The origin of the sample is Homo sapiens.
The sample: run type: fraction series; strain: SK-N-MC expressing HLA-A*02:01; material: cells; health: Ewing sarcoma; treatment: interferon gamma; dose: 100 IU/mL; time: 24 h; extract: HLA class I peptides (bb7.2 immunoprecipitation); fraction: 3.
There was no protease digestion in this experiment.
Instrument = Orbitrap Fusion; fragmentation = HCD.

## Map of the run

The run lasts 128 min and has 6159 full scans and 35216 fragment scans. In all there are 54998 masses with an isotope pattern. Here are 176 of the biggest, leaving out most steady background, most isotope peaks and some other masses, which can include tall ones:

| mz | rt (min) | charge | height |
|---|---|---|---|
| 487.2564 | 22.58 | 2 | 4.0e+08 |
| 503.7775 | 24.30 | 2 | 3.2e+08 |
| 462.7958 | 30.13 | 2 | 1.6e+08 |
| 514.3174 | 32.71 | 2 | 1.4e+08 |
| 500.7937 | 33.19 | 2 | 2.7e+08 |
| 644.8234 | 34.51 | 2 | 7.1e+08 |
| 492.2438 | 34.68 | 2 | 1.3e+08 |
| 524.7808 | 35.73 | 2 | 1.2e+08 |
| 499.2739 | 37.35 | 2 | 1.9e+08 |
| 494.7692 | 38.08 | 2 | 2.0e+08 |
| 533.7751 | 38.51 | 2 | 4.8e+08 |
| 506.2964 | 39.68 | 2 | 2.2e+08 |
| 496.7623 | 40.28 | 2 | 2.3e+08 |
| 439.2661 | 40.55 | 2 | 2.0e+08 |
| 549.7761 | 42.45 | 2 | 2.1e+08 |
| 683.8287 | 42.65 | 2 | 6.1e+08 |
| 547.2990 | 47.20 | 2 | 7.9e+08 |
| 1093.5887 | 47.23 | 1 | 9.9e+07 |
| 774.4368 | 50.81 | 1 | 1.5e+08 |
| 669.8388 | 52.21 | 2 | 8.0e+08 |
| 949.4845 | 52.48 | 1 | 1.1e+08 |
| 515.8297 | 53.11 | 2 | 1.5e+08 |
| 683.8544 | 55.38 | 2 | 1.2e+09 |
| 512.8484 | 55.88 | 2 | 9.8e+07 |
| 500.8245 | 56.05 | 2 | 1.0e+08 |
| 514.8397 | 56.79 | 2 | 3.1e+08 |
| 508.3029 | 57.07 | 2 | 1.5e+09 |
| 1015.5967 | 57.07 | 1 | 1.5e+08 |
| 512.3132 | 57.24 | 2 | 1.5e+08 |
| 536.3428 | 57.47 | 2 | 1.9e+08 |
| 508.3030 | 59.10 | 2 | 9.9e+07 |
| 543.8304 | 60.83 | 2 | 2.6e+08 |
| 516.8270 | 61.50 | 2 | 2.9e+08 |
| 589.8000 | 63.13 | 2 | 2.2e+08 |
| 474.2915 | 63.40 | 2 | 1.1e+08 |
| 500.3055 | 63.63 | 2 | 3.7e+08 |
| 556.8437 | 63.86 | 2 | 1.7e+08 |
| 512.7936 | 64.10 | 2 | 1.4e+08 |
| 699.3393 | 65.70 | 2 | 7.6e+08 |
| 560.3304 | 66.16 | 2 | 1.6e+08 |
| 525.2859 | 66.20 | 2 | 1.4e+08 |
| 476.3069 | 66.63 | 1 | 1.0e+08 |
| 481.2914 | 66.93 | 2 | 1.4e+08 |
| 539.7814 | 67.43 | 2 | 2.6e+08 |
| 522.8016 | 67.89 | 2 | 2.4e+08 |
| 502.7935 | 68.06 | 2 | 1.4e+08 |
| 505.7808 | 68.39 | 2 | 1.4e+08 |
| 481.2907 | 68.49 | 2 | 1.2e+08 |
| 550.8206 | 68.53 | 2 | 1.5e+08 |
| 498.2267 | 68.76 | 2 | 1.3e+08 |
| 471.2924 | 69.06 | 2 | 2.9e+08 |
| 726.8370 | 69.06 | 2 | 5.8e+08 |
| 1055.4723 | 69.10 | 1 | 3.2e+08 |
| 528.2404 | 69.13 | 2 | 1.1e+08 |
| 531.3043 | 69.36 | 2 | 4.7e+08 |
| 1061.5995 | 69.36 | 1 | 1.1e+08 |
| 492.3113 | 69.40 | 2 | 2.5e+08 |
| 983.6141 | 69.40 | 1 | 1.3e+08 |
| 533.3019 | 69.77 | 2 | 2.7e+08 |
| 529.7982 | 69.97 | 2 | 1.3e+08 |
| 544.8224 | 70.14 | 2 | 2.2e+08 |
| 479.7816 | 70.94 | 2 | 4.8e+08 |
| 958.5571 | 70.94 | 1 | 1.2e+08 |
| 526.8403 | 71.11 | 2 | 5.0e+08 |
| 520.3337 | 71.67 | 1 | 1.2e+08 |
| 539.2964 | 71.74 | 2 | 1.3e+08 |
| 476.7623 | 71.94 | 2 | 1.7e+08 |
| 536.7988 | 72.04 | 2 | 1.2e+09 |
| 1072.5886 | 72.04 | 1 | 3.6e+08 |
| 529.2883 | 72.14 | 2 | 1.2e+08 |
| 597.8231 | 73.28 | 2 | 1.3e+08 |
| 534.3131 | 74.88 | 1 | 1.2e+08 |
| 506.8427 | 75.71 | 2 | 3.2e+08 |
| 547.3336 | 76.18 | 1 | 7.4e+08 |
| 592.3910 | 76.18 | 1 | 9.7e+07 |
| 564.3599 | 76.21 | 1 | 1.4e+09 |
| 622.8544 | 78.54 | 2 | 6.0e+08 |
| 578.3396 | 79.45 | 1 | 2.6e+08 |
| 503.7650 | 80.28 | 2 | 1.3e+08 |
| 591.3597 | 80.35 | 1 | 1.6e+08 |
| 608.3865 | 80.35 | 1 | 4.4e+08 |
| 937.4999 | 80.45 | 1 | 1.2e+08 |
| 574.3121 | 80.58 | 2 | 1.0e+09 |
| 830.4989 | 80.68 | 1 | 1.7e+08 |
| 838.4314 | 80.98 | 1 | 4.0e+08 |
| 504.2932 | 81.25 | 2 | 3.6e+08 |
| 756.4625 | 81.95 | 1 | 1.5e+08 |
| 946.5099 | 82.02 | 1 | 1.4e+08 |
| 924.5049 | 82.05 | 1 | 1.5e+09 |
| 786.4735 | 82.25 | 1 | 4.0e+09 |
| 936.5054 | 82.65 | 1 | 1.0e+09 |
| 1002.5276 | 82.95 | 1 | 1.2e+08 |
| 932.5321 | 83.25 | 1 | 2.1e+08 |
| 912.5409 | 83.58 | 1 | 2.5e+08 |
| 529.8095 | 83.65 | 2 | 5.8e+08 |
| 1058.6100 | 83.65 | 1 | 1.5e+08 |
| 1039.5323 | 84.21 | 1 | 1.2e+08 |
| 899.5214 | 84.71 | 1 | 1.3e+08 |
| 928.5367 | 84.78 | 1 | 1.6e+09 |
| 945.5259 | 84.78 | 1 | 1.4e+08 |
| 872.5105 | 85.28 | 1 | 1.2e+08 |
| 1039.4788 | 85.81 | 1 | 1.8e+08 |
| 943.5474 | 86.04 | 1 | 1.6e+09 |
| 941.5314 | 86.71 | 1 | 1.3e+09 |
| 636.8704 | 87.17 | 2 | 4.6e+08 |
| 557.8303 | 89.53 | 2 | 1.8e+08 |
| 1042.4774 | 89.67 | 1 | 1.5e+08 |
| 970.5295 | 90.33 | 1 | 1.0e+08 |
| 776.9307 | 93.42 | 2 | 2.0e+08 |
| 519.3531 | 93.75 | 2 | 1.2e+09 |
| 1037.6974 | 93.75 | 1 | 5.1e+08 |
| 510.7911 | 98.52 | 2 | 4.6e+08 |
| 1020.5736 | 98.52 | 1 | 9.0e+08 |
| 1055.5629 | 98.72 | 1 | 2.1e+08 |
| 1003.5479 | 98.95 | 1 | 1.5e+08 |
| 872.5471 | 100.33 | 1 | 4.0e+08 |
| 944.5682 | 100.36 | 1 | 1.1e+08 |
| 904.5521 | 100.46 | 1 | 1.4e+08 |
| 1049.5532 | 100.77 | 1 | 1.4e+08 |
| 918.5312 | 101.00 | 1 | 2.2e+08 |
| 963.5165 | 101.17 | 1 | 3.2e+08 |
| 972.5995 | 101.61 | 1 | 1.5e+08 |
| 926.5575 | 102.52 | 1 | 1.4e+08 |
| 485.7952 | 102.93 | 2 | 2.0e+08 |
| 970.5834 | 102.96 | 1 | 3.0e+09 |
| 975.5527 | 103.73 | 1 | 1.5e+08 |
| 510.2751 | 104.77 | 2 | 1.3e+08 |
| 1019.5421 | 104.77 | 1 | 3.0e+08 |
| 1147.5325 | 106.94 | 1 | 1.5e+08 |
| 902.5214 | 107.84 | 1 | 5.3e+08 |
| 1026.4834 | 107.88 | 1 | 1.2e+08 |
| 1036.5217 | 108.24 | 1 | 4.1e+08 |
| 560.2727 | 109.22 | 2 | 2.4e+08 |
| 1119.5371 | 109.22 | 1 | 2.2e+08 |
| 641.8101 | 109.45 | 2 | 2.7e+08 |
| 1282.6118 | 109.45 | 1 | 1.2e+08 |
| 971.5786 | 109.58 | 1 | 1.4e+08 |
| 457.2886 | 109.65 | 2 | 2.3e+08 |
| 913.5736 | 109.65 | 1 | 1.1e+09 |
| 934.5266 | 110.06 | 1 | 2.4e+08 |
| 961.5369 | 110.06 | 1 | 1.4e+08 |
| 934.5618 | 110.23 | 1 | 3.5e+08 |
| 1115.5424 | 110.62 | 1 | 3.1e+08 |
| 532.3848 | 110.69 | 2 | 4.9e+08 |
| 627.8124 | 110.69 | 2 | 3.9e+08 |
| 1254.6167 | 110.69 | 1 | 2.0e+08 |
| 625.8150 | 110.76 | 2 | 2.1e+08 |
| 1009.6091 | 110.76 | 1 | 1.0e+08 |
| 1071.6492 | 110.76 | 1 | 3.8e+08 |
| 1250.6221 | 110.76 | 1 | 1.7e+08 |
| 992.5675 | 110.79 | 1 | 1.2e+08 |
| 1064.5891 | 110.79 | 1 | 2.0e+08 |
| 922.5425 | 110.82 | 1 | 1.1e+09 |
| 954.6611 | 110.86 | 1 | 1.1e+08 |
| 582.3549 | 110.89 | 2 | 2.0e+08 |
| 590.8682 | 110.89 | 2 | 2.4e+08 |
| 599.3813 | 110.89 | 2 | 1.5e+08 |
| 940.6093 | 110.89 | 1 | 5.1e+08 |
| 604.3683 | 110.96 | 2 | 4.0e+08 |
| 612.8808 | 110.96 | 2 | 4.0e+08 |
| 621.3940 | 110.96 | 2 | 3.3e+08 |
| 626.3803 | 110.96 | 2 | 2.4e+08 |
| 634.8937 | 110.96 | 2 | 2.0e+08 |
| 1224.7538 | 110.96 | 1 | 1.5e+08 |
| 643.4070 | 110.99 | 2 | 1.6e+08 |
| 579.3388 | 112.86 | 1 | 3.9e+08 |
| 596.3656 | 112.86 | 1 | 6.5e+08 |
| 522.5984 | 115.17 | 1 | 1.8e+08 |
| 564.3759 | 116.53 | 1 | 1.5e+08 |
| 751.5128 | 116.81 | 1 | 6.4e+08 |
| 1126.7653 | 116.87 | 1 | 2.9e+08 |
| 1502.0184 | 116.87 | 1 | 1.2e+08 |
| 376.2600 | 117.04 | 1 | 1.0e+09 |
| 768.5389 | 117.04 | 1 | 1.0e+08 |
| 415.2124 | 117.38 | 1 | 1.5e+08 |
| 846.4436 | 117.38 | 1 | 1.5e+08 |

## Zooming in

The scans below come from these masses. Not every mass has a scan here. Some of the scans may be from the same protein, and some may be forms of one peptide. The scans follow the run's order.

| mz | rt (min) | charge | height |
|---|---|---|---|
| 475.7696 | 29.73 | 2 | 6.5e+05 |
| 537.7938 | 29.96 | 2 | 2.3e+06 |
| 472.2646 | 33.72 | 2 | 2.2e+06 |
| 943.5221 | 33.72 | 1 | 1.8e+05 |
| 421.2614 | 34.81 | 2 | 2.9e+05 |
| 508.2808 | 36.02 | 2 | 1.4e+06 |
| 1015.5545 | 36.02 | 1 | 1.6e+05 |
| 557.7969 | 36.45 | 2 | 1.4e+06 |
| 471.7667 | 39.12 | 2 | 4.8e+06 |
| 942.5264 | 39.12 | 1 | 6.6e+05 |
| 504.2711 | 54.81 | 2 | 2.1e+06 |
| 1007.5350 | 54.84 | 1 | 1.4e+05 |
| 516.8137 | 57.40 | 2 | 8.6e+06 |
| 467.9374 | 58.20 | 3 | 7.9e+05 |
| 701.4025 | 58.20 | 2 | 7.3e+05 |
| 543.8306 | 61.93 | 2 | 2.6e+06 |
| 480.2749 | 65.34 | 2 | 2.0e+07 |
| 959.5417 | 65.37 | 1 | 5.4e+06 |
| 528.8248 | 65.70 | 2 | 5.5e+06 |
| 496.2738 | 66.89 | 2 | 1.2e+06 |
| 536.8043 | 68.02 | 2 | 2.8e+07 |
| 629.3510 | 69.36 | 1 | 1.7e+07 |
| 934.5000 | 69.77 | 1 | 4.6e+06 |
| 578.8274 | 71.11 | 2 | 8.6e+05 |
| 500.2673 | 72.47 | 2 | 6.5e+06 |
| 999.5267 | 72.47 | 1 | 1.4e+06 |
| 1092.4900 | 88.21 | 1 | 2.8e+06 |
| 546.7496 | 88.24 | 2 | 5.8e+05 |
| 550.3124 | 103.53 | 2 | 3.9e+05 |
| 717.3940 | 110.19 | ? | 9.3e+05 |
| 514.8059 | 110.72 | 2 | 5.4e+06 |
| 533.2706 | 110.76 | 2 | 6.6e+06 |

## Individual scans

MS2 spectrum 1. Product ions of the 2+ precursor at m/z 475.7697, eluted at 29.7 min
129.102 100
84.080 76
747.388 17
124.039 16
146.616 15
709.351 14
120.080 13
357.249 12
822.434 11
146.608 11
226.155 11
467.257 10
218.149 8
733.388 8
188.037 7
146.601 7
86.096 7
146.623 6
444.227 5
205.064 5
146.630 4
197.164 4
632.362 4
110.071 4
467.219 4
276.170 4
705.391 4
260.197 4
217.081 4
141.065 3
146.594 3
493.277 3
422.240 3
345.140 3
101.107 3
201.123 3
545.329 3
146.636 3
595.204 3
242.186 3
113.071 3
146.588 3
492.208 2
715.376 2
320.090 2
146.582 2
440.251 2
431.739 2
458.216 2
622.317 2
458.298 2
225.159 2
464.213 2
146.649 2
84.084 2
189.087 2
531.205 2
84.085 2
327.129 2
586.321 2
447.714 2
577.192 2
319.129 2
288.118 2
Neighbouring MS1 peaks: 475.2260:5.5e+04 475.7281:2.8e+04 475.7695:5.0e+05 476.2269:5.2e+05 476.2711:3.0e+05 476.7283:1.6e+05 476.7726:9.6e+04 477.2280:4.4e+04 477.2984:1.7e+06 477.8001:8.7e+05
Top hit: KLSEAGFKA, probability 99%
Protein: WD repeat-containing protein 47 (WDR47, O94967)
Ions assigned: immonium K-NH3 = 84.080 | immonium L/I = 86.096 | a1 = 101.107 | immonium F = 120.080 | y2-NH3 = 201.123 | y2 = 218.149 | b2-NH3 = 225.159 | b2 = 242.186 | int SEA = 288.118 | int SEAG = 345.140 | y4 = 422.240 | b4-H2O = 440.251 | parent-NH3++ = 467.257 | y5 = 493.277 | b6 = 586.321 | y6 = 622.317 | a7 = 705.391 | y7 = 709.351 | b7-H2O = 715.376 | b7 = 733.388 | y8 = 822.434
Likely interfering peptide: GM(ox)DSSTPKL [z=2] - b2 = 205.064 | y2 = 260.197 | b3 = 320.090 | y3 = 357.249 | y4 = 458.298 | y5 = 545.329 | b6 = 595.204 | y6 = 632.362 | y7 = 747.388

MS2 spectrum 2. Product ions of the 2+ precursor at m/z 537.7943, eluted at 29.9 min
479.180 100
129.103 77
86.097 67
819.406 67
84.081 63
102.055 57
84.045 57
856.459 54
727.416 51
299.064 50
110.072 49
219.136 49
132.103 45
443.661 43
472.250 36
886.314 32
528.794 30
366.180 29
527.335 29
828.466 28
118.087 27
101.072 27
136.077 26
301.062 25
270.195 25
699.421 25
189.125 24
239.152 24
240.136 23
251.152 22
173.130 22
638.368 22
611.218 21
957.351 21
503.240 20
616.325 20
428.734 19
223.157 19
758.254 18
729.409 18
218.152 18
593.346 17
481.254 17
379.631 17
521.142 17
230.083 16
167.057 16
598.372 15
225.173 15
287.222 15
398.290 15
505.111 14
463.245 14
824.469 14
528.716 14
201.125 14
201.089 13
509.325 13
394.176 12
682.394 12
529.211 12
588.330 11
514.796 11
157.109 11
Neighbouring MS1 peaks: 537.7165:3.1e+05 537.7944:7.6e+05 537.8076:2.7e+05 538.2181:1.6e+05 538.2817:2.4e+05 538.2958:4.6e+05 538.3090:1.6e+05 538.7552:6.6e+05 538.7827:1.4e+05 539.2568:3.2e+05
Top hit: RLKEAEESL, probability 99%
Protein: GRIP1-associated protein 1 (GRIPAP1, Q4V328)
Ions assigned: immonium E-H2O = 84.045 | immonium K-NH3 = 84.081 | immonium L/I = 86.097 | immonium E = 102.055 | y1 = 132.103 | y2-H2O = 201.125 | y2 = 219.136 | b2 = 270.195 | b3 = 398.290 | b7++ = 428.734 | b8-H2O++ = 463.245 | b8++ = 472.250 | b4-H2O = 509.325 | b4 = 527.335 | parent-H2O++ = 528.794 | b5 = 598.372 | a6 = 699.421 | b6 = 727.416 | a7 = 828.466 | b7 = 856.459

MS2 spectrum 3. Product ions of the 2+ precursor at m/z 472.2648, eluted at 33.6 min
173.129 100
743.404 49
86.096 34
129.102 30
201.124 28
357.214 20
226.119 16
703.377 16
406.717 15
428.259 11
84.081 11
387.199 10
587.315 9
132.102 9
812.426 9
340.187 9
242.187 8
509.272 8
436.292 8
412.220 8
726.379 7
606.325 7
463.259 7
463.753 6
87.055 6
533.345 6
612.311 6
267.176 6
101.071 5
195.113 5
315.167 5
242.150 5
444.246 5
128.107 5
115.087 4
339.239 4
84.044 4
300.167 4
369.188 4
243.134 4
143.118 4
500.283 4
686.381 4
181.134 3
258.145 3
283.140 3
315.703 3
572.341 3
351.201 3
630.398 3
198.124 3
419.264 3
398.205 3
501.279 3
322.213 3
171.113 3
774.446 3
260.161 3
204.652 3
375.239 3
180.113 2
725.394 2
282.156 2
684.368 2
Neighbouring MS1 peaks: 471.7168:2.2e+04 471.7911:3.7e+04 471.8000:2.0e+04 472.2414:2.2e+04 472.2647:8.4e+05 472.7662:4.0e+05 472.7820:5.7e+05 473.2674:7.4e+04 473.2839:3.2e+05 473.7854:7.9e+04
Top hit: SLGNKSPQL, probability 99%
Protein: Serine/threonine-protein kinase WNK1 (WNK1, Q9H4A3)
Ions assigned: immonium Q-NH3 = 84.044 | immonium K-NH3 = 84.081 | immonium L/I = 86.096 | immonium N = 87.055 | immonium Q = 101.071 | y1 = 132.102 | int LG-CO = 143.118 | int LG = 171.113 | a2 = 173.129 | int PQ-CO = 198.124 | b2 = 201.124 | int PQ = 226.119 | y2-H2O = 242.150 | y2-NH3 = 243.134 | b3 = 258.145 | y2 = 260.161 | int GNK = 300.167 | y3-NH3 = 340.187 | y3 = 357.214 | int GNKS = 387.199 | b8-NH3++ = 398.205 | b8++ = 406.717 | y4 = 444.246 | parent-H2O++ = 463.259 | parent-NH3++ = 463.753 | b5 = 500.283 | y5 = 572.341 | b6 = 587.315 | b7 = 684.368 | y6 = 686.381 | y7-H2O = 725.394 | y7-NH3 = 726.379 | y7 = 743.404 | b8 = 812.426
Likely interfering peptide: KLPPPPPQA [z=2] - b2 = 242.187 | y3 = 315.167 | b3 = 339.239 | y4 = 412.220 | b4 = 436.292 | y5 = 509.272 | b5 = 533.345 | y6 = 606.325 | b6 = 630.398 | y7 = 703.377

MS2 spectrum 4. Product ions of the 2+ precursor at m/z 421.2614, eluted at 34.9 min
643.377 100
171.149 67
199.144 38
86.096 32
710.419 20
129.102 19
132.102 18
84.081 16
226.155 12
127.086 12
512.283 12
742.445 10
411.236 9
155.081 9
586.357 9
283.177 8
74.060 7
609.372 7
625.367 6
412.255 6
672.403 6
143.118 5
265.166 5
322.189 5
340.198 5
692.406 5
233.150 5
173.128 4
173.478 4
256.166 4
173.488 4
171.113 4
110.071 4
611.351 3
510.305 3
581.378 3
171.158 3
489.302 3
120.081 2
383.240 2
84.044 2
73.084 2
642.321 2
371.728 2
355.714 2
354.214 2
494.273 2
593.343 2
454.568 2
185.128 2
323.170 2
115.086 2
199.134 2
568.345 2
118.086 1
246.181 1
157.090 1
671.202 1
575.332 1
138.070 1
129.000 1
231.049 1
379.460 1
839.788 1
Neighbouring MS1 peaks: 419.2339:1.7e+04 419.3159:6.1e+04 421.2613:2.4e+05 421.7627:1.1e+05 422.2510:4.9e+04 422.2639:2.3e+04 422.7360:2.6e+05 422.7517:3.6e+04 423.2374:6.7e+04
Top hit: VVGPKGATI, probability 99%
Protein: RNA-binding protein MEX3D (MEX3D, Q86XN8) (or a close relative)
Ions assigned: immonium T = 74.060 | immonium K-NH3 = 84.081 | immonium L/I = 86.096 | int GP-CO = 127.086 | y1 = 132.102 | int GP = 155.081 | a2 = 171.149 | b2 = 199.144 | int PK = 226.155 | y2 = 233.150 | b3 = 256.166 | int GPK = 283.177 | y7++ = 322.189 | int GPKG = 340.198 | int PKGA = 354.214 | b8++ = 355.714 | y8++ = 371.728 | parent-H2O++ = 412.255 | y5 = 489.302 | y6-H2O = 568.345 | a7 = 581.378 | y6 = 586.357 | b7 = 609.372 | y7-H2O = 625.367 | y7 = 643.377 | b8-H2O = 692.406 | b8 = 710.419 | y8 = 742.445

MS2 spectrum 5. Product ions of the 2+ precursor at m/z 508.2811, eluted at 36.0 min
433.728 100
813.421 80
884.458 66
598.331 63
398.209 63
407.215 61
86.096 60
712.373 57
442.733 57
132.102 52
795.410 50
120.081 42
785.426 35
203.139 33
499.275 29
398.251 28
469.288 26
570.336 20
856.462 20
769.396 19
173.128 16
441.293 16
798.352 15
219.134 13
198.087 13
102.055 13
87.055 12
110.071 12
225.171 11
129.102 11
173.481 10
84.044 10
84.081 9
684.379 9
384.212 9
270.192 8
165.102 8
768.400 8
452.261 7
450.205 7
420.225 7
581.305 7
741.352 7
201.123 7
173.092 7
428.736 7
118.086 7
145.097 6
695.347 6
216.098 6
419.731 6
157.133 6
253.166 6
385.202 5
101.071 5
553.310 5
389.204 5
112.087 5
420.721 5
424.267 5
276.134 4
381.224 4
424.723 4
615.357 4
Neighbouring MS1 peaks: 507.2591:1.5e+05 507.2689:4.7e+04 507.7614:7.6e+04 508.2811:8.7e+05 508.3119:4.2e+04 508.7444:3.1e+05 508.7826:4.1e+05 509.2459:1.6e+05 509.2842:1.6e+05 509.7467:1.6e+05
Top hit: RLQAENTAL, probability 99%
Protein: GRIP1-associated protein 1 (GRIPAP1, Q4V328)
Ions assigned: immonium E-H2O = 84.044 | immonium L/I = 86.096 | immonium N = 87.055 | immonium Q = 101.071 | immonium E = 102.055 | immonium R-NH3 = 112.087 | y1 = 132.102 | int TA-CO = 145.097 | int TA = 173.092 | int NT-H2O = 198.087 | y2 = 203.139 | int NT = 216.098 | b2-NH3 = 253.166 | b2 = 270.192 | b3-NH3 = 381.224 | b7-H2O++ = 398.209 | b3 = 398.251 | b7++ = 407.215 | b8-H2O++ = 433.728 | a4 = 441.293 | b8++ = 442.733 | b4-NH3 = 452.261 | b4 = 469.288 | parent-H2O++ = 499.275 | a5 = 570.336 | b5-NH3 = 581.305 | b5 = 598.331 | a6 = 684.379 | b6-NH3 = 695.347 | b6 = 712.373 | a7 = 785.426 | b7-H2O = 795.410 | b7 = 813.421 | a8 = 856.462 | b8 = 884.458

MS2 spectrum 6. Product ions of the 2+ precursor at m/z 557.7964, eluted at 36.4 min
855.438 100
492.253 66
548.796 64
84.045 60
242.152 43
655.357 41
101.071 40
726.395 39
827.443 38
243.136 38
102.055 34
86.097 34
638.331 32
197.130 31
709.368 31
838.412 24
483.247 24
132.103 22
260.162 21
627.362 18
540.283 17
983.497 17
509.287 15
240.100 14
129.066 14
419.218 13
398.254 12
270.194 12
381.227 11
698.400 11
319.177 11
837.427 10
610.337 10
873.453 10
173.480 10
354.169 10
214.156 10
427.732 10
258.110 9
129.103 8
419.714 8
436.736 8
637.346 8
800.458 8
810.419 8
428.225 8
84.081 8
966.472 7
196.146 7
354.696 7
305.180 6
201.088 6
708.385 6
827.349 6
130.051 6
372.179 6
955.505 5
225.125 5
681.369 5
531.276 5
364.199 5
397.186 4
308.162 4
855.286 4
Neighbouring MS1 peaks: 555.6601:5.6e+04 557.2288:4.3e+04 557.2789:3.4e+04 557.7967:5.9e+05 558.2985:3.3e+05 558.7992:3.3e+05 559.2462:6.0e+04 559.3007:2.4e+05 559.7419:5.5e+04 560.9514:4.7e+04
Top hit: QLRQEAEQL, probability 99%
Protein: Guanine nucleotide-binding protein G(I)/G(S)/G(T) subunit beta-1 (GNB1, P62873) (or a close relative)
Ions assigned: immonium E-H2O = 84.045 | immonium L/I = 86.097 | a1 = 101.071 | immonium E = 102.055 | y1 = 132.103 | int EA = 201.088 | a2 = 214.156 | b2-NH3 = 225.125 | int QE-H2O = 240.100 | b2 = 242.152 | y2-NH3 = 243.136 | int QE = 258.110 | y2 = 260.162 | int LR = 270.194 | b5-H2O++ = 319.177 | b6-H2O++ = 354.696 | y3-NH3 = 372.179 | b3-NH3 = 381.227 | b3 = 398.254 | b7-H2O++ = 419.218 | b7-NH3++ = 419.714 | b7++ = 428.225 | b8-H2O++ = 483.247 | b8++ = 492.253 | b4-NH3 = 509.287 | parent-H2O++ = 548.796 | a5 = 627.362 | b5-H2O = 637.346 | b5-NH3 = 638.331 | b5 = 655.357 | a6 = 698.400 | b6-H2O = 708.385 | b6-NH3 = 709.368 | b6 = 726.395 | a7 = 827.443 | b7-H2O = 837.427 | b7-NH3 = 838.412 | b7 = 855.438 | y7 = 873.453 | a8 = 955.505 | b8-NH3 = 966.472 | b8 = 983.497

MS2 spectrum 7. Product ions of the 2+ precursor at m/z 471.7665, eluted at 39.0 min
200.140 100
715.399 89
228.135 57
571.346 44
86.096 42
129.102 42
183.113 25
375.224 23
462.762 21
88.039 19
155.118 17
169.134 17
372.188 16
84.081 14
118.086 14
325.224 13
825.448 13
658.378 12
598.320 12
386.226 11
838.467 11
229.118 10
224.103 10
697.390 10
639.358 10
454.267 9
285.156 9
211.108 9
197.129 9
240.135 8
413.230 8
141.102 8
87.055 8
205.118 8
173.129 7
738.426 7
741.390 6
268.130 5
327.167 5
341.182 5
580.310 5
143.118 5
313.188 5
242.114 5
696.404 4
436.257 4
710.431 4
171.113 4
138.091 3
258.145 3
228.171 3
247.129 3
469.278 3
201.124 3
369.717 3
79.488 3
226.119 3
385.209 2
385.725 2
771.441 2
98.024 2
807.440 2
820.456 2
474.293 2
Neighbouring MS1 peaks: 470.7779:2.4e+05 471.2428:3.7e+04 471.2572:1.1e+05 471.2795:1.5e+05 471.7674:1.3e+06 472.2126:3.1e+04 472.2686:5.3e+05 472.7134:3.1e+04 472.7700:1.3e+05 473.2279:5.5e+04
Top hit: NLGSPVKEV, probability 99%
Protein: HEAT repeat-containing protein 1 (HEATR1, Q9H583)
Ions assigned: immonium K-NH3 = 84.081 | immonium L/I = 86.096 | a1 = 87.055 | y1 = 118.086 | int LG-CO = 143.118 | int PV-CO = 169.134 | int LG = 171.113 | int PV = 197.129 | a2 = 200.140 | b2-NH3 = 211.108 | int GSP-H2O = 224.103 | b2 = 228.135 | int VK = 228.171 | y2-H2O = 229.118 | int KE-H2O = 240.135 | int GSP = 242.114 | y2 = 247.129 | int KE = 258.145 | b3-NH3 = 268.130 | b3 = 285.156 | int PVK = 325.224 | int GSPV = 341.182 | b4 = 372.188 | y3 = 375.224 | b8++ = 413.230 | int PVKE = 454.267 | parent-H2O++ = 462.762 | y4 = 474.293 | y5 = 571.346 | y6 = 658.378 | b7 = 696.404 | y7-H2O = 697.390 | y7 = 715.399 | b8-H2O = 807.440 | b8 = 825.448

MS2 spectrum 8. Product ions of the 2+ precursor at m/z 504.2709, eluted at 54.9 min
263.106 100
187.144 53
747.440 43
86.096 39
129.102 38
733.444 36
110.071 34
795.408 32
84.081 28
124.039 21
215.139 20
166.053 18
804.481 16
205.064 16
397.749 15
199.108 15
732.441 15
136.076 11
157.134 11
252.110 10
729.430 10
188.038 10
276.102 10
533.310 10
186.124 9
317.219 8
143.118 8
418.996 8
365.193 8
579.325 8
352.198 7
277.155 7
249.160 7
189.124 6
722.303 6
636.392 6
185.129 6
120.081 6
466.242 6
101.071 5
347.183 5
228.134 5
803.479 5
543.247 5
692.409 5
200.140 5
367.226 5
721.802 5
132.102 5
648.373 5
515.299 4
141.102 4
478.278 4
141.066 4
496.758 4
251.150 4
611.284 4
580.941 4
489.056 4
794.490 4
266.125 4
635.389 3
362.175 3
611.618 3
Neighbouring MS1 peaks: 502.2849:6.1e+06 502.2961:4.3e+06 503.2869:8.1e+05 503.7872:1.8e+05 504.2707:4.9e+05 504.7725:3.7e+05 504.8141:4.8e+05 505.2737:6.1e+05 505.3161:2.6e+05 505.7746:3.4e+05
Top hit: GM(ox)APFVRTL, probability 90%
Protein: Cytosolic carboxypeptidase-like protein 5 (AGBL5, Q8NDL9)
Ions assigned: immonium L/I = 86.096 | immonium F = 120.081 | y1 = 132.102 | b2-CH4SO = 141.066 | b2 = 205.064 | y2-H2O = 215.139 | b3 = 276.102 | y5 = 635.389 | y6 = 732.441 | y7 = 803.479
Likely interfering peptide: TLHNIIKGL [z=2] - y2 = 189.124 | y3 = 317.219 | b3 = 352.198 | b4 = 466.242 | b5 = 579.325 | b6 = 692.409 | y7 = 794.490

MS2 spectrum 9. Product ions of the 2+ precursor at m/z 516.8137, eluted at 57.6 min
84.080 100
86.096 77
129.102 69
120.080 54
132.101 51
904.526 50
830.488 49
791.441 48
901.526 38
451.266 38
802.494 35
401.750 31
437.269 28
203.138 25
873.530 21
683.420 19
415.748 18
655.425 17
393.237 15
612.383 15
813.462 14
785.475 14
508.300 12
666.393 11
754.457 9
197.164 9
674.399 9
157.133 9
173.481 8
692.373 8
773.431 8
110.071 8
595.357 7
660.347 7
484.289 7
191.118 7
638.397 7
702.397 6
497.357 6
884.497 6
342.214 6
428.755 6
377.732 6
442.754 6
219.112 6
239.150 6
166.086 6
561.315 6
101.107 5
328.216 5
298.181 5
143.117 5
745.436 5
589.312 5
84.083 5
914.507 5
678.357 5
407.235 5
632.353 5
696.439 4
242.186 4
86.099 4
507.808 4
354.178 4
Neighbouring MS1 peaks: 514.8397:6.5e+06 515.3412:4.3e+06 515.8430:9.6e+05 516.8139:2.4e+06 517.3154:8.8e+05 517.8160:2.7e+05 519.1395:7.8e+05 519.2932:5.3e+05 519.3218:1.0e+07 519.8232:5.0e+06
Top hit: KLVRDAFAL, probability 99%
Protein: 26S proteasome regulatory subunit 6A (PSMC3, P17980)
Ions assigned: immonium K-NH3 = 84.080 | immonium L/I = 86.096 | a1 = 101.107 | immonium F = 120.080 | y1 = 132.101 | int AF-CO = 191.118 | y2 = 203.138 | int AF = 219.112 | b2 = 242.186 | b5-NH3++ = 298.181 | b6++ = 342.214 | b7-NH3++ = 407.235 | b7++ = 415.748 | b8-NH3++ = 442.754 | b8++ = 451.266 | int LVRD = 484.289 | b4 = 497.357 | parent-H2O++ = 507.808 | parent-NH3++ = 508.300 | b5-NH3 = 595.357 | b5 = 612.383 | a6 = 655.425 | b6-NH3 = 666.393 | b6 = 683.420 | y6 = 692.373 | y7-H2O = 773.431 | y7 = 791.441 | a7 = 802.494 | b7-NH3 = 813.462 | b7 = 830.488 | a8 = 873.530 | b8-NH3 = 884.497 | b8 = 901.526 | y8 = 904.526

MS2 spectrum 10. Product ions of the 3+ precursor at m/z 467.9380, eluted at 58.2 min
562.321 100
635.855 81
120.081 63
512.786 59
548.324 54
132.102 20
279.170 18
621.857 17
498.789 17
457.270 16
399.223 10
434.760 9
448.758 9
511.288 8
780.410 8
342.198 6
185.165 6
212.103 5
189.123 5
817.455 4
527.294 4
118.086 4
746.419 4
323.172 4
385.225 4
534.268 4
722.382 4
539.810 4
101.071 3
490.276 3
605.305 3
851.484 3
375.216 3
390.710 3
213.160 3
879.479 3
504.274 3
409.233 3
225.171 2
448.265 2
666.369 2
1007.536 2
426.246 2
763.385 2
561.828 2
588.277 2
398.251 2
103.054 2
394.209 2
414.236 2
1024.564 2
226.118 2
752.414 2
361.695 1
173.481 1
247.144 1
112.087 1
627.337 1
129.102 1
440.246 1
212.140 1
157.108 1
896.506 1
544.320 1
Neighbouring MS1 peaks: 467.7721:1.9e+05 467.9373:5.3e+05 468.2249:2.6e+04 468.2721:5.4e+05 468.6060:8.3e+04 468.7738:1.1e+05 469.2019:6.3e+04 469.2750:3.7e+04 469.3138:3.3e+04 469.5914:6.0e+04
Top hit: RLQERNVQVFL, probability 99%
Protein: Phosphoserine phosphatase (PSPH, P78330)
Ions assigned: immonium Q = 101.071 | immonium R-NH3 = 112.087 | immonium F = 120.081 | y1 = 132.102 | int VF = 247.144 | y2 = 279.170 | b5++ = 342.198 | b6-NH3++ = 390.710 | b3 = 398.251 | b6++ = 399.223 | b7-NH3++ = 440.246 | b7++ = 448.758 | b8-NH3++ = 504.274 | b8++ = 512.786 | b4 = 527.294 | b9++ = 562.321 | b10-NH3++ = 627.337 | b10++ = 635.855 | b5-NH3 = 666.369 | b6-NH3 = 780.410 | b7-NH3 = 879.479 | b7 = 896.506 | b8-NH3 = 1007.536 | b8 = 1024.564
Likely interfering peptide: VLPNPPQAV [z=2] - y1 = 118.086 | y2 = 189.123 | b2 = 213.160 | y4 = 414.236 | y5 = 511.288 | y7 = 722.382 | b7 = 746.419 | b8 = 817.455

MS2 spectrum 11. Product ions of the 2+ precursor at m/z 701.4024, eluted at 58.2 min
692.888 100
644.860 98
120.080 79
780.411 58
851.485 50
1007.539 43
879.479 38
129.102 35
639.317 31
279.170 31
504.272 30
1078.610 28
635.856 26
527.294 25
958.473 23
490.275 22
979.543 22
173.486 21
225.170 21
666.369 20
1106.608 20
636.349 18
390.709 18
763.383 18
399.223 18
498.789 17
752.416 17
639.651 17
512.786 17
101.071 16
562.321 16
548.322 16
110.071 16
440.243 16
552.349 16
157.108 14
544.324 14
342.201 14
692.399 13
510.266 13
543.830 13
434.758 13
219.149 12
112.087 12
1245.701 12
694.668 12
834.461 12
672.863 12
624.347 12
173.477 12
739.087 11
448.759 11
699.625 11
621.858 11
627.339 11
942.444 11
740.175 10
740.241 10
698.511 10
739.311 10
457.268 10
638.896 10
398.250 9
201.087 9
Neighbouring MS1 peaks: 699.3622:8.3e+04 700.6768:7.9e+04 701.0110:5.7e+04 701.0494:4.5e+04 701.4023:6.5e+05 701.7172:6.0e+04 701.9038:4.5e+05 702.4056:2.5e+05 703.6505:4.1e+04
Same neutral mass as scan 10, at another charge and at about the same time. Recurring here: that scan's b4, b5++, b6++, b7++, b8++, b9++, b10++ and y2.
Top hit: RLQERNVQVFL, probability 99%
Protein: Phosphoserine phosphatase (PSPH, P78330)
Ions assigned: immonium Q = 101.071 | immonium R-NH3 = 112.087 | immonium F = 120.080 | y2 = 279.170 | b5++ = 342.201 | b6-NH3++ = 390.709 | b3 = 398.250 | b6++ = 399.223 | b7-NH3++ = 440.243 | b7++ = 448.759 | b8-NH3++ = 504.272 | b4-NH3 = 510.266 | b8++ = 512.786 | b4 = 527.294 | b9++ = 562.321 | b10-NH3++ = 627.339 | b10++ = 635.856 | b5-NH3 = 666.369 | parent-H2O++ = 692.399 | parent-NH3++ = 692.888 | b6-NH3 = 780.411 | b7-NH3 = 879.479 | b8-NH3 = 1007.539 | b9-NH3 = 1106.608 | y10 = 1245.701

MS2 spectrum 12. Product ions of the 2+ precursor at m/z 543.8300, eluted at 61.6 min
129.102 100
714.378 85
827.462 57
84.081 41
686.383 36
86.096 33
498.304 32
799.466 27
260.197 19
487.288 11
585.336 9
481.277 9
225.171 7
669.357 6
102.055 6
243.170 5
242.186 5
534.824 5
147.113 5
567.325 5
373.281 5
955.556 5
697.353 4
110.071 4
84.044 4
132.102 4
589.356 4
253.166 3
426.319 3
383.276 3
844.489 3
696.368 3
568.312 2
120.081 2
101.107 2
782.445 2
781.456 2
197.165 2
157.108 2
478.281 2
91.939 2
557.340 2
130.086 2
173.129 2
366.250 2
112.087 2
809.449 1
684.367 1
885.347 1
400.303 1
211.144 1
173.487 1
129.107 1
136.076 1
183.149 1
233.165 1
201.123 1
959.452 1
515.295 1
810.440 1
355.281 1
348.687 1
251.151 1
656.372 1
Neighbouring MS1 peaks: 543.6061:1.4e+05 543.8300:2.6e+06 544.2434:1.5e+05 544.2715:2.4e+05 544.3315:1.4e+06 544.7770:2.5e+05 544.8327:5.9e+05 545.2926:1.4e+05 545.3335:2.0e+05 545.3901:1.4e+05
Top hit: RLLDSEIKI, probability 99%
Protein: 26S proteasome regulatory subunit 6A (PSMC3, P17980)
Ions assigned: immonium E-H2O = 84.044 | immonium K-NH3 = 84.081 | immonium L/I = 86.096 | immonium K = 101.107 | immonium E = 102.055 | immonium R-NH3 = 112.087 | y1 = 132.102 | y2-H2O = 242.186 | y2-NH3 = 243.170 | b2-NH3 = 253.166 | y2 = 260.197 | b6-H2O++ = 348.687 | a3 = 355.281 | b3-NH3 = 366.250 | y3 = 373.281 | b3 = 383.276 | b8++ = 478.281 | b4-NH3 = 481.277 | b4 = 498.304 | parent-H2O++ = 534.824 | a5 = 557.340 | b5-H2O = 567.325 | b5-NH3 = 568.312 | b5 = 585.336 | y5 = 589.356 | a6 = 686.383 | b6-H2O = 696.368 | b6-NH3 = 697.353 | b6 = 714.378 | a7 = 799.466 | b7-H2O = 809.449 | b7-NH3 = 810.440 | b7 = 827.462 | b8 = 955.556

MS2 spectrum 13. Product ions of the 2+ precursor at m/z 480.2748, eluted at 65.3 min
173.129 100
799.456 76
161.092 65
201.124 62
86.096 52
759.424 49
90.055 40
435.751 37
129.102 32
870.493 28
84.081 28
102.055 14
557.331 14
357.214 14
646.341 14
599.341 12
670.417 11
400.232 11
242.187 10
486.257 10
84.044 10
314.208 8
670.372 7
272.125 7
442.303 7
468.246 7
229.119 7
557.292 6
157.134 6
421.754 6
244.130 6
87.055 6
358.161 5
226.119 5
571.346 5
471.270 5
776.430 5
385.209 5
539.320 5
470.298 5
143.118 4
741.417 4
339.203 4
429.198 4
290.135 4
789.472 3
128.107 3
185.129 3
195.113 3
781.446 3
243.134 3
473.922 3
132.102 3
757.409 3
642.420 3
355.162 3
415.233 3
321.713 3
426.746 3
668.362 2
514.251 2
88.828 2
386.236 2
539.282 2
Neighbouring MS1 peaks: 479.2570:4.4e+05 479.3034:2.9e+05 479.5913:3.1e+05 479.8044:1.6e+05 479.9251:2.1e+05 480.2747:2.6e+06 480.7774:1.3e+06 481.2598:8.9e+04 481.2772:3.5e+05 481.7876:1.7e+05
Top hit: SLLKDIEAA, probability 99%
Protein: Centrosomal protein 15 (CEP15, Q9HBI5)
Ions assigned: immonium E-H2O = 84.044 | immonium K-NH3 = 84.081 | immonium L/I = 86.096 | y1 = 90.055 | immonium E = 102.055 | y2 = 161.092 | a2 = 173.129 | b2 = 201.124 | int DI = 229.119 | int LK = 242.187 | int IE = 243.134 | int KD = 244.130 | y3-H2O = 272.125 | y3 = 290.135 | b3 = 314.208 | int LKD = 357.214 | int DIE = 358.161 | y4-H2O = 385.209 | b7++ = 400.232 | b8-H2O++ = 426.746 | int DIEA = 429.198 | b8++ = 435.751 | b4 = 442.303 | int LLKD = 470.298 | parent-H2O++ = 471.270 | int KDIE = 486.257 | b5-H2O = 539.320 | b5 = 557.331 | a6 = 642.420 | y6 = 646.341 | b6 = 670.417 | y7-H2O = 741.417 | y7 = 759.424 | b7-H2O = 781.446 | b7 = 799.456 | b8 = 870.493

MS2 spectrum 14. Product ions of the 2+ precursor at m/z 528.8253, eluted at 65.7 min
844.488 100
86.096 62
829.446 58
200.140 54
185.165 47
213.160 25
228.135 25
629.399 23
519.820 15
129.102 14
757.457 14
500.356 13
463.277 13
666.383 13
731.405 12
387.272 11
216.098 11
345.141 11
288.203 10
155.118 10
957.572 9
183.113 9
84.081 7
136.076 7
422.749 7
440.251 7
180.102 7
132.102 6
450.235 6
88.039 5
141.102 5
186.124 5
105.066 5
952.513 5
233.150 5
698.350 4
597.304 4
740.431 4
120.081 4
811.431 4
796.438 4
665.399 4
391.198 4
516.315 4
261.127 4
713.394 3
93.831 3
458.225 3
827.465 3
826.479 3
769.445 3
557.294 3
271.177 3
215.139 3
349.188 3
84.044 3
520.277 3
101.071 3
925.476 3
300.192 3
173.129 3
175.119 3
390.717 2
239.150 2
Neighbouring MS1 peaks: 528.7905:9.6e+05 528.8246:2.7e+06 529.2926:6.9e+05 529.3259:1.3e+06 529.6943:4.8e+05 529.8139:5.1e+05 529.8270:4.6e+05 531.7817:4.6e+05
Top hit: VLSQEIVRL, probability 99%
Protein: GRIP1-associated protein 1 (GRIPAP1, Q4V328)
Ions assigned: immonium E-H2O = 84.044 | immonium L/I = 86.096 | immonium Q = 101.071 | y1 = 132.102 | a2 = 185.165 | b2 = 213.160 | int SQ = 216.098 | y2-NH3 = 271.177 | y2 = 288.203 | b3 = 300.192 | int SQE = 345.141 | y3 = 387.272 | y7++ = 422.749 | int LSQE = 458.225 | b8++ = 463.277 | y4 = 500.356 | parent-H2O++ = 519.820 | b5 = 557.294 | y5 = 629.399 | y6-NH3 = 740.431 | y6 = 757.457 | b7 = 769.445 | y7-H2O = 826.479 | y7-NH3 = 827.465 | y7 = 844.488 | y8 = 957.572
Likely interfering peptide: NIYGKTFTL [z=2] - b2 = 228.135 | y2 = 233.150 | b3 = 391.198 | y6 = 666.383 | y7 = 829.446 | b8 = 925.476

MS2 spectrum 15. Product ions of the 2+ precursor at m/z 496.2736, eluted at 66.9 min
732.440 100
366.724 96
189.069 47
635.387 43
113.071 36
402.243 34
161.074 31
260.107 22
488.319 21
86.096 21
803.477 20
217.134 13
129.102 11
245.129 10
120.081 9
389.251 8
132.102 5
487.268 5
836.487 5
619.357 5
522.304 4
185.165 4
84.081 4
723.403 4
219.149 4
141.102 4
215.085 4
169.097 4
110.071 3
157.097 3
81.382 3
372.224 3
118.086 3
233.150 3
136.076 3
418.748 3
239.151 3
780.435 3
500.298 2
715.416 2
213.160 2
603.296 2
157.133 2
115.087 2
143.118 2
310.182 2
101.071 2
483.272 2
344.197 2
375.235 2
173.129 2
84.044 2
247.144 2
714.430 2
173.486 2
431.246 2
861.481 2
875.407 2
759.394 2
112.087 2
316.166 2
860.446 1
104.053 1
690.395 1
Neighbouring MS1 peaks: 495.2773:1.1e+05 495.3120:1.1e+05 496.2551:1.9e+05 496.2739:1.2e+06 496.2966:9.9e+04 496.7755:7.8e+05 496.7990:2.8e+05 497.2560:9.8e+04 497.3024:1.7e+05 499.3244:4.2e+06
Compared with scan 8, the neutral mass is about 15.99 Da lighter. The peaks in common include scan 8's y1, y5, y6 and y7. Moved by the same mass: that scan's b2 to 189.069, b3 to 260.107.
Top hit: GMAPFVRTL, probability 99%
Protein: Cytosolic carboxypeptidase-like protein 5 (AGBL5, Q8NDL9)
Ions assigned: immonium L/I = 86.096 | immonium M = 104.053 | immonium R-NH3 = 112.087 | immonium F = 120.081 | y1 = 132.102 | int AP-CO = 141.102 | a2 = 161.074 | int AP = 169.097 | b2 = 189.069 | int PF-CO = 217.134 | int FV-CO = 219.149 | y2 = 233.150 | int PF = 245.129 | int FV = 247.144 | b3 = 260.107 | int APF = 316.166 | int PFV = 344.197 | y6++ = 366.724 | y3-NH3 = 372.224 | y3 = 389.251 | y7++ = 402.243 | parent-H2O++ = 487.268 | y4 = 488.319 | int PFVR = 500.298 | b6 = 603.296 | y5 = 635.387 | y6-H2O = 714.430 | y6-NH3 = 715.416 | y6 = 732.440 | b7 = 759.394 | y7 = 803.477 | b8 = 860.446

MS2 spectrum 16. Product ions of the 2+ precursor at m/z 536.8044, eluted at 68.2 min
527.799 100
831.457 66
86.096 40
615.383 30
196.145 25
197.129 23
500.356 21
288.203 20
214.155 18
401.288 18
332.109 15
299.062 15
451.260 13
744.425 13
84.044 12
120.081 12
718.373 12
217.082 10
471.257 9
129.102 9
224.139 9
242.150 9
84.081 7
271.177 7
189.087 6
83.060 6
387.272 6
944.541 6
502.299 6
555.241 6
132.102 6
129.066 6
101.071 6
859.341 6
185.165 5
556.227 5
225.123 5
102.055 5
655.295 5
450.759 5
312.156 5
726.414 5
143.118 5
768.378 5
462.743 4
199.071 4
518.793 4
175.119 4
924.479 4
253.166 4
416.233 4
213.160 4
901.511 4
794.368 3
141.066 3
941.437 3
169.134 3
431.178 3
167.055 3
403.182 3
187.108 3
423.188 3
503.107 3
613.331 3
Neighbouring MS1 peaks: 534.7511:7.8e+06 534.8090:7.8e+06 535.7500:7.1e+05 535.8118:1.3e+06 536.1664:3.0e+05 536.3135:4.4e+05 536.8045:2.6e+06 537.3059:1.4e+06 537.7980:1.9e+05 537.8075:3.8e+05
Top hit: QLSEDVIRL, probability 75%; alternatively QISEDVIRL, probability 20%
Leucine and isoleucine cannot be told apart here.
Protein: Protein unc-119 homolog B (UNC119B, A6NIH7) (or a close relative)
Ions assigned (top candidate): immonium E-H2O = 84.044 | immonium L/I = 86.096 | a1 = 101.071 | immonium E = 102.055 | y1 = 132.102 | int VI-CO = 185.165 | int SE-CO = 189.087 | int SE-H2O = 199.071 | int VI = 213.160 | a2 = 214.155 | int SE = 217.082 | b2-H2O = 224.139 | b2-NH3 = 225.123 | b2 = 242.150 | y2-NH3 = 271.177 | y2 = 288.203 | b3-NH3 = 312.156 | int SED = 332.109 | y3 = 401.288 | y7++ = 416.233 | int SEDV = 431.178 | b8-NH3++ = 462.743 | b8++ = 471.257 | y4 = 500.356 | parent-H2O++ = 527.799 | b5-H2O = 555.241 | b5-NH3 = 556.227 | y5 = 615.383 | b6-NH3 = 655.295 | y6-H2O = 726.414 | y6 = 744.425 | b7-NH3 = 768.378 | y7 = 831.457 | b8-NH3 = 924.479 | y8 = 944.541

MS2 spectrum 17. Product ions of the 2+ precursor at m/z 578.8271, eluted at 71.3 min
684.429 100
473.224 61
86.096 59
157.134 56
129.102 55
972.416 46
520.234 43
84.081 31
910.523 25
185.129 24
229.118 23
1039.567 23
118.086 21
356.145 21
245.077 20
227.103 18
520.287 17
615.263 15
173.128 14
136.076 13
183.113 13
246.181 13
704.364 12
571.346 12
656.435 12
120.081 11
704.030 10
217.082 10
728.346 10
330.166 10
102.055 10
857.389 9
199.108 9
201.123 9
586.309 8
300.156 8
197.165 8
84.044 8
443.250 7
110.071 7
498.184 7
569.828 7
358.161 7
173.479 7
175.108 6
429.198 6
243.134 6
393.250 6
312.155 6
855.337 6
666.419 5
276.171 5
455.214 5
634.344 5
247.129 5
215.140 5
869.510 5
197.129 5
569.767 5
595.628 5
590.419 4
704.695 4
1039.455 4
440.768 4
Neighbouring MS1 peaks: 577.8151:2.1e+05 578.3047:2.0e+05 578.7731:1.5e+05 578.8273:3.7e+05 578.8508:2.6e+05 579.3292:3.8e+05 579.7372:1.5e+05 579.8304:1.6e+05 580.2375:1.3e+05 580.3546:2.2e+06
Top hit: KLSELLPEEV, probability 90%
Protein: Nucleolar protein 58 (NOP58, Q9Y2X3)
Ions assigned: immonium E-H2O = 84.044 | immonium K-NH3 = 84.081 | immonium L/I = 86.096 | immonium E = 102.055 | y1 = 118.086 | y2-H2O = 229.118 | y2 = 247.129 | int LSE-H2O = 312.155 | int LSE = 330.166 | int PEE = 356.145 | y3-H2O = 358.161 | int LSEL = 443.250 | y4-H2O = 455.214 | y4 = 473.224 | b9++ = 520.287 | b5 = 571.346 | y5 = 586.309 | a6 = 656.435 | b6-H2O = 666.419 | b6 = 684.429 | b8 = 910.523 | b9 = 1039.567

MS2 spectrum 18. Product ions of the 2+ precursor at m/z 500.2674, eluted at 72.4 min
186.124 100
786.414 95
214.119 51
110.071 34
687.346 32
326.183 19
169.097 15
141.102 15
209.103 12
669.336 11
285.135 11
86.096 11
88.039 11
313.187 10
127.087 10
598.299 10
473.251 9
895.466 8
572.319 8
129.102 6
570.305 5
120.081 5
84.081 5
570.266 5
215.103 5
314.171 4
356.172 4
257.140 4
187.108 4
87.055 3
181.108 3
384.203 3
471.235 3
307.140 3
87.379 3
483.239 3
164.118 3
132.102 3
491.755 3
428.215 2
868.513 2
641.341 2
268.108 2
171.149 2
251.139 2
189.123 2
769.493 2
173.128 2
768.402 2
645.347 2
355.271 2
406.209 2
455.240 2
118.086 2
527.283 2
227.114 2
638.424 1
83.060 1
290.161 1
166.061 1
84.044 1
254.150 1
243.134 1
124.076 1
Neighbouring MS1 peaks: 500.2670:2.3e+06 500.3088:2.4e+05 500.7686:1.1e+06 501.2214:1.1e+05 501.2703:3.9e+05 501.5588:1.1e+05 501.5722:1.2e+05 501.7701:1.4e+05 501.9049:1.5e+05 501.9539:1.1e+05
Top hit: NVVDVFHAV, probability 99%
Protein: Receptor-type tyrosine-protein phosphatase kappa (PTPRK, Q15262)
Ions assigned: a1 = 87.055 | immonium D = 88.039 | immonium H = 110.071 | y1 = 118.086 | immonium F = 120.081 | int HA-CO = 181.108 | a2 = 186.124 | int VD-CO = 187.108 | y2 = 189.123 | int HA = 209.103 | b2 = 214.119 | int VD = 215.103 | int FH-CO = 257.140 | int FH = 285.135 | b3 = 313.187 | int VVD = 314.171 | y3 = 326.183 | int FHA = 356.172 | int VFH = 384.203 | b7++ = 406.209 | b4 = 428.215 | y4-H2O = 455.240 | y4 = 473.251 | parent-NH3++ = 491.755 | b5 = 527.283 | y5 = 572.319 | y6-H2O = 669.336 | y6 = 687.346 | y7-H2O = 768.402 | y7 = 786.414
Likely interfering peptide: KLLPSVTEL [z=2] - y1 = 132.102 | b3 = 355.271 | b6 = 638.424 | y6 = 645.347 | b8 = 868.513

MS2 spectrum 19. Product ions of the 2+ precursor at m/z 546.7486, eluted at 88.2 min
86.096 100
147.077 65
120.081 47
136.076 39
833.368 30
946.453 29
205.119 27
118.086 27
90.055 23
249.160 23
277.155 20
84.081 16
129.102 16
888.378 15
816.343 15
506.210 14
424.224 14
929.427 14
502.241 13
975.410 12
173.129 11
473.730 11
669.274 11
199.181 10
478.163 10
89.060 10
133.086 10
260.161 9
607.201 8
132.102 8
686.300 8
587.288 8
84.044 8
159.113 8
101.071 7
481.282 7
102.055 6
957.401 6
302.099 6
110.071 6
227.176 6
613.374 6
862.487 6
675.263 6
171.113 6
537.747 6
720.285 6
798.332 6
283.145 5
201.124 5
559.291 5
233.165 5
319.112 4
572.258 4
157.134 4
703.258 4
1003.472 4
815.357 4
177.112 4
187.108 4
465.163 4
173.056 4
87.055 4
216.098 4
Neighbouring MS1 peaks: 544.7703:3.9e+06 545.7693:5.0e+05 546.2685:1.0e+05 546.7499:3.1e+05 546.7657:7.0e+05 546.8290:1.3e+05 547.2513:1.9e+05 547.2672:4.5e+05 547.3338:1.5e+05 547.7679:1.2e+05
Top hit: YLFYDGESV, probability 99%
Protein: Vacuolar protein sorting-associated protein 26A (VPS26A, O75436)
Ions assigned: immonium E-H2O = 84.044 | immonium L/I = 86.096 | immonium E = 102.055 | y1 = 118.086 | immonium F = 120.081 | immonium Y = 136.076 | int DG = 173.056 | y2-H2O = 187.108 | y2 = 205.119 | a2 = 249.160 | b2 = 277.155 | int DGE = 302.099 | b3 = 424.224 | int YDGE = 465.163 | y5 = 506.210 | parent-H2O++ = 537.747 | a4 = 559.291 | b4 = 587.288 | y6 = 669.274 | y7-H2O = 798.332 | y7 = 816.343 | b7 = 888.378 | y8 = 929.427 | b8-H2O = 957.401 | b8 = 975.410
Likely interfering peptide: ILDDDNFLGA [z=2] - y1 = 90.055 | y2 = 147.077 | b2 = 227.176 | y3 = 260.161 | b5 = 572.258 | b6 = 686.300 | b7 = 833.368 | b8 = 946.453 | b9 = 1003.472

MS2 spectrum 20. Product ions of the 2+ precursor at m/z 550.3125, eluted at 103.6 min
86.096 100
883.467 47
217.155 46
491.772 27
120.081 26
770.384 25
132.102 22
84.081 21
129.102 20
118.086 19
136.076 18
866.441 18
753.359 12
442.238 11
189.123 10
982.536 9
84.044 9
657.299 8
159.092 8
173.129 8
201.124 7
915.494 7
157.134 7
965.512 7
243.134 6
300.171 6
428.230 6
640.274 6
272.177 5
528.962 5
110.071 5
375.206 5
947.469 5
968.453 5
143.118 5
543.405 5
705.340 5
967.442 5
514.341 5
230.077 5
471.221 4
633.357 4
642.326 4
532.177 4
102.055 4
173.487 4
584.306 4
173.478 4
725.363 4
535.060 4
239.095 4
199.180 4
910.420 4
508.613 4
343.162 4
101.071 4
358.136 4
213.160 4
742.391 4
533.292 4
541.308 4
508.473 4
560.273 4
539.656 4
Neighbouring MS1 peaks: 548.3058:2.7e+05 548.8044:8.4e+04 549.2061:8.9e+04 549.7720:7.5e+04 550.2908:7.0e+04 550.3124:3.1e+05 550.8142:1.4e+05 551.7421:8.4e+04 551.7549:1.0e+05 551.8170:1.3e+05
Top hit: WLQDNLIVV, probability 99%
Protein: Tetraspanin-17 (TSPAN17, Q96FV3)
Ions assigned: immonium Q-NH3 = 84.044 | immonium L/I = 86.096 | immonium Q = 101.071 | y1 = 118.086 | immonium W = 159.092 | int IV = 213.160 | y2 = 217.155 | int DN = 230.077 | a2 = 272.177 | b2 = 300.171 | int DNL = 343.162 | int QDN = 358.136 | b3 = 428.230 | int LQDN = 471.221 | parent-H2O++ = 541.308 | b5-NH3 = 640.274 | b5 = 657.299 | a6 = 742.391 | b6-NH3 = 753.359 | b6 = 770.384 | b7-NH3 = 866.441 | b7 = 883.467 | b8-NH3 = 965.512 | b8 = 982.536

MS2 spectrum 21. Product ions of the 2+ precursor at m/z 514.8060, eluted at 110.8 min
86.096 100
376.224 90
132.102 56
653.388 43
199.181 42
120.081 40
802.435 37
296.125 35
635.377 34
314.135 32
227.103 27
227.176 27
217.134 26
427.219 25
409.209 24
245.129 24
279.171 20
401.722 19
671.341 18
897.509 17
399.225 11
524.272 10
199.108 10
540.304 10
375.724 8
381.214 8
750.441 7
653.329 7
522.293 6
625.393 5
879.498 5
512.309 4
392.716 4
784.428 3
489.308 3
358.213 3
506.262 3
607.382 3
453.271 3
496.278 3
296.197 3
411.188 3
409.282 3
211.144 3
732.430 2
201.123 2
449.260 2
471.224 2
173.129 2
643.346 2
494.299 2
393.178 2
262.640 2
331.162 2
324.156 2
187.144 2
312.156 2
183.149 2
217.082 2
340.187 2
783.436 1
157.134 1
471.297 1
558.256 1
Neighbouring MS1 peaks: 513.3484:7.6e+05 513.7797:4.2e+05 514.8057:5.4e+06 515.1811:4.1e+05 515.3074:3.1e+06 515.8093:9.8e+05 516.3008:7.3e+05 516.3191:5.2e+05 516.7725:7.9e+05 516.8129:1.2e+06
Top hit: LLPESIPFL, probability 99%
Protein: HEAT repeat-containing protein 1 (HEATR1, Q9H583)
Ions assigned: immonium L/I = 86.096 | immonium F = 120.081 | y1 = 132.102 | int SI-CO = 173.129 | int LP-CO = 183.149 | int PE-CO = 199.108 | a2 = 199.181 | int SI = 201.123 | int LP = 211.144 | int ES = 217.082 | int PF-CO = 217.134 | int PE = 227.103 | b2 = 227.176 | int PF = 245.129 | y2 = 279.171 | int PES-H2O = 296.125 | int PES = 314.135 | int LPE = 340.187 | y3-H2O = 358.213 | y3 = 376.224 | int LPES = 427.219 | b4 = 453.271 | y4-H2O = 471.297 | y4 = 489.308 | a5 = 512.309 | b5-H2O = 522.293 | int PESIP = 524.272 | b5 = 540.304 | a6 = 625.393 | b6-H2O = 635.377 | b6 = 653.388 | int PESIPF = 671.341 | b7-H2O = 732.430 | b7 = 750.441 | y7-H2O = 784.428 | y7 = 802.435 | b8-H2O = 879.498 | b8 = 897.509

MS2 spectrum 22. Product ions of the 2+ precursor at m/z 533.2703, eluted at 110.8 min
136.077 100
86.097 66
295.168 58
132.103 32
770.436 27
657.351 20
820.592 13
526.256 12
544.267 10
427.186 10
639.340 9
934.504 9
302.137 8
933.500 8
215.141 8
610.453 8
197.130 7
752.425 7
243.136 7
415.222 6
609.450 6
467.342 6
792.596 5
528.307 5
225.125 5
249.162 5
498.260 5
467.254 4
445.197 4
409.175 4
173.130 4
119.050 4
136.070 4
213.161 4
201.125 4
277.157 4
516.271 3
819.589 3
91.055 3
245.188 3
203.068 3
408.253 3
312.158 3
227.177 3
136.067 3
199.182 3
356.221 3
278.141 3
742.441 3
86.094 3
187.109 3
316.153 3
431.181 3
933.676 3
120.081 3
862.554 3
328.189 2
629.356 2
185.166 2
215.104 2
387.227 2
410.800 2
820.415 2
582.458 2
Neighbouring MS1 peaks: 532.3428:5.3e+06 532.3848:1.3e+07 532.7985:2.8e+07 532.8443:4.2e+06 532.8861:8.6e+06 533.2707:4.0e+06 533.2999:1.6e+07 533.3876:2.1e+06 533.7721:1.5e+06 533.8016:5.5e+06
Top hit: unidentified

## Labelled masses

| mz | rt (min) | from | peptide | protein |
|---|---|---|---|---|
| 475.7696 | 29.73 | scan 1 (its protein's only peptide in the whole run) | KLSEAGFKA | WDR47 (rests on one peptide) |
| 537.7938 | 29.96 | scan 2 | RLKEAEESL | GRIPAP1 |
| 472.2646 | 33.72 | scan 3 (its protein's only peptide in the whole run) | SLGNKSPQL | WNK1 (rests on one peptide) |
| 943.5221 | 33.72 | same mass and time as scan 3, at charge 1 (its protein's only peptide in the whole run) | SLGNKSPQL | WNK1 (rests on one peptide) |
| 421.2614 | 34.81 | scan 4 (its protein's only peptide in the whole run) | VVGPKGATI | MEX3D (or a close relative) (rests on one peptide) |
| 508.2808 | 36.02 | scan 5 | RLQAENTAL | GRIPAP1 |
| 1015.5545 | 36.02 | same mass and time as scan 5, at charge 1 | RLQAENTAL | GRIPAP1 |
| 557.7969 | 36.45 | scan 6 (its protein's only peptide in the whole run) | QLRQEAEQL | GNB1 (or a close relative) (rests on one peptide) |
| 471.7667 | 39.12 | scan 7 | NLGSPVKEV | HEATR1 |
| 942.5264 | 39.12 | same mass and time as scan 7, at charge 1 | NLGSPVKEV | HEATR1 |
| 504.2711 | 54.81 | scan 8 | GM(ox)APFVRTL | AGBL5 |
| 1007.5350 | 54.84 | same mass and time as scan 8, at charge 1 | GM(ox)APFVRTL | AGBL5 |
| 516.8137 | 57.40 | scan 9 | KLVRDAFAL | PSMC3 |
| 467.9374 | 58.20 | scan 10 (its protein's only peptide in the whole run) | RLQERNVQVFL | PSPH (rests on one peptide) |
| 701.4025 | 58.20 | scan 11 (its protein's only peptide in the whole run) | RLQERNVQVFL | PSPH (rests on one peptide) |
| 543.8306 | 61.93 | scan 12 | RLLDSEIKI | PSMC3 |
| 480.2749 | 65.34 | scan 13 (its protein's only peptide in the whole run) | SLLKDIEAA | CEP15 (rests on one peptide) |
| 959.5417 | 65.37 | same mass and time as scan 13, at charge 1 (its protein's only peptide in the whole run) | SLLKDIEAA | CEP15 (rests on one peptide) |
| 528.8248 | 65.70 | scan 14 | VLSQEIVRL | GRIPAP1 |
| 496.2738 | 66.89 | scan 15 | GMAPFVRTL | AGBL5 |
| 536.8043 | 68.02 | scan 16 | QLSEDVIRL (I or L uncertain) | UNC119B (or a close relative) |
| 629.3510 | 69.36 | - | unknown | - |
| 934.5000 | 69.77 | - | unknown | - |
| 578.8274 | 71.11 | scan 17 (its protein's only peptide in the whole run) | KLSELLPEEV | NOP58 (rests on one peptide) |
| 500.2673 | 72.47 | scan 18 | NVVDVFHAV | PTPRK |
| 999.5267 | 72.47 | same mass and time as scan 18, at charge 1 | NVVDVFHAV | PTPRK |
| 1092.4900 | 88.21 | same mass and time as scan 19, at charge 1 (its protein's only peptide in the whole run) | YLFYDGESV | VPS26A (rests on one peptide) |
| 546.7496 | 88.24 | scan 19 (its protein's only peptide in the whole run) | YLFYDGESV | VPS26A (rests on one peptide) |
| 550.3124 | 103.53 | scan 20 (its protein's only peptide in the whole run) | WLQDNLIVV | TSPAN17 (rests on one peptide) |
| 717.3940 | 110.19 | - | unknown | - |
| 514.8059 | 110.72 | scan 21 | LLPESIPFL | HEATR1 |
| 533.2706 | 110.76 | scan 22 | unknown | - |

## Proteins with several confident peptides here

- Scans 2, 5 and 14: 3 peptides of GRIP1-associated protein 1 (GRIPAP1, Q4V328). These scans cover residues 139-147, 528-536 and 815-823 of its 841 residues.
- Scans 7 and 21: 2 peptides of HEAT repeat-containing protein 1 (HEATR1, Q9H583). These scans cover residues 926-934 and 2102-2110 of its 2144 residues.
- Scans 9 and 12: 2 peptides of 26S proteasome regulatory subunit 6A (PSMC3, P17980). These scans cover residues 46-54 and 266-274 of its 439 residues.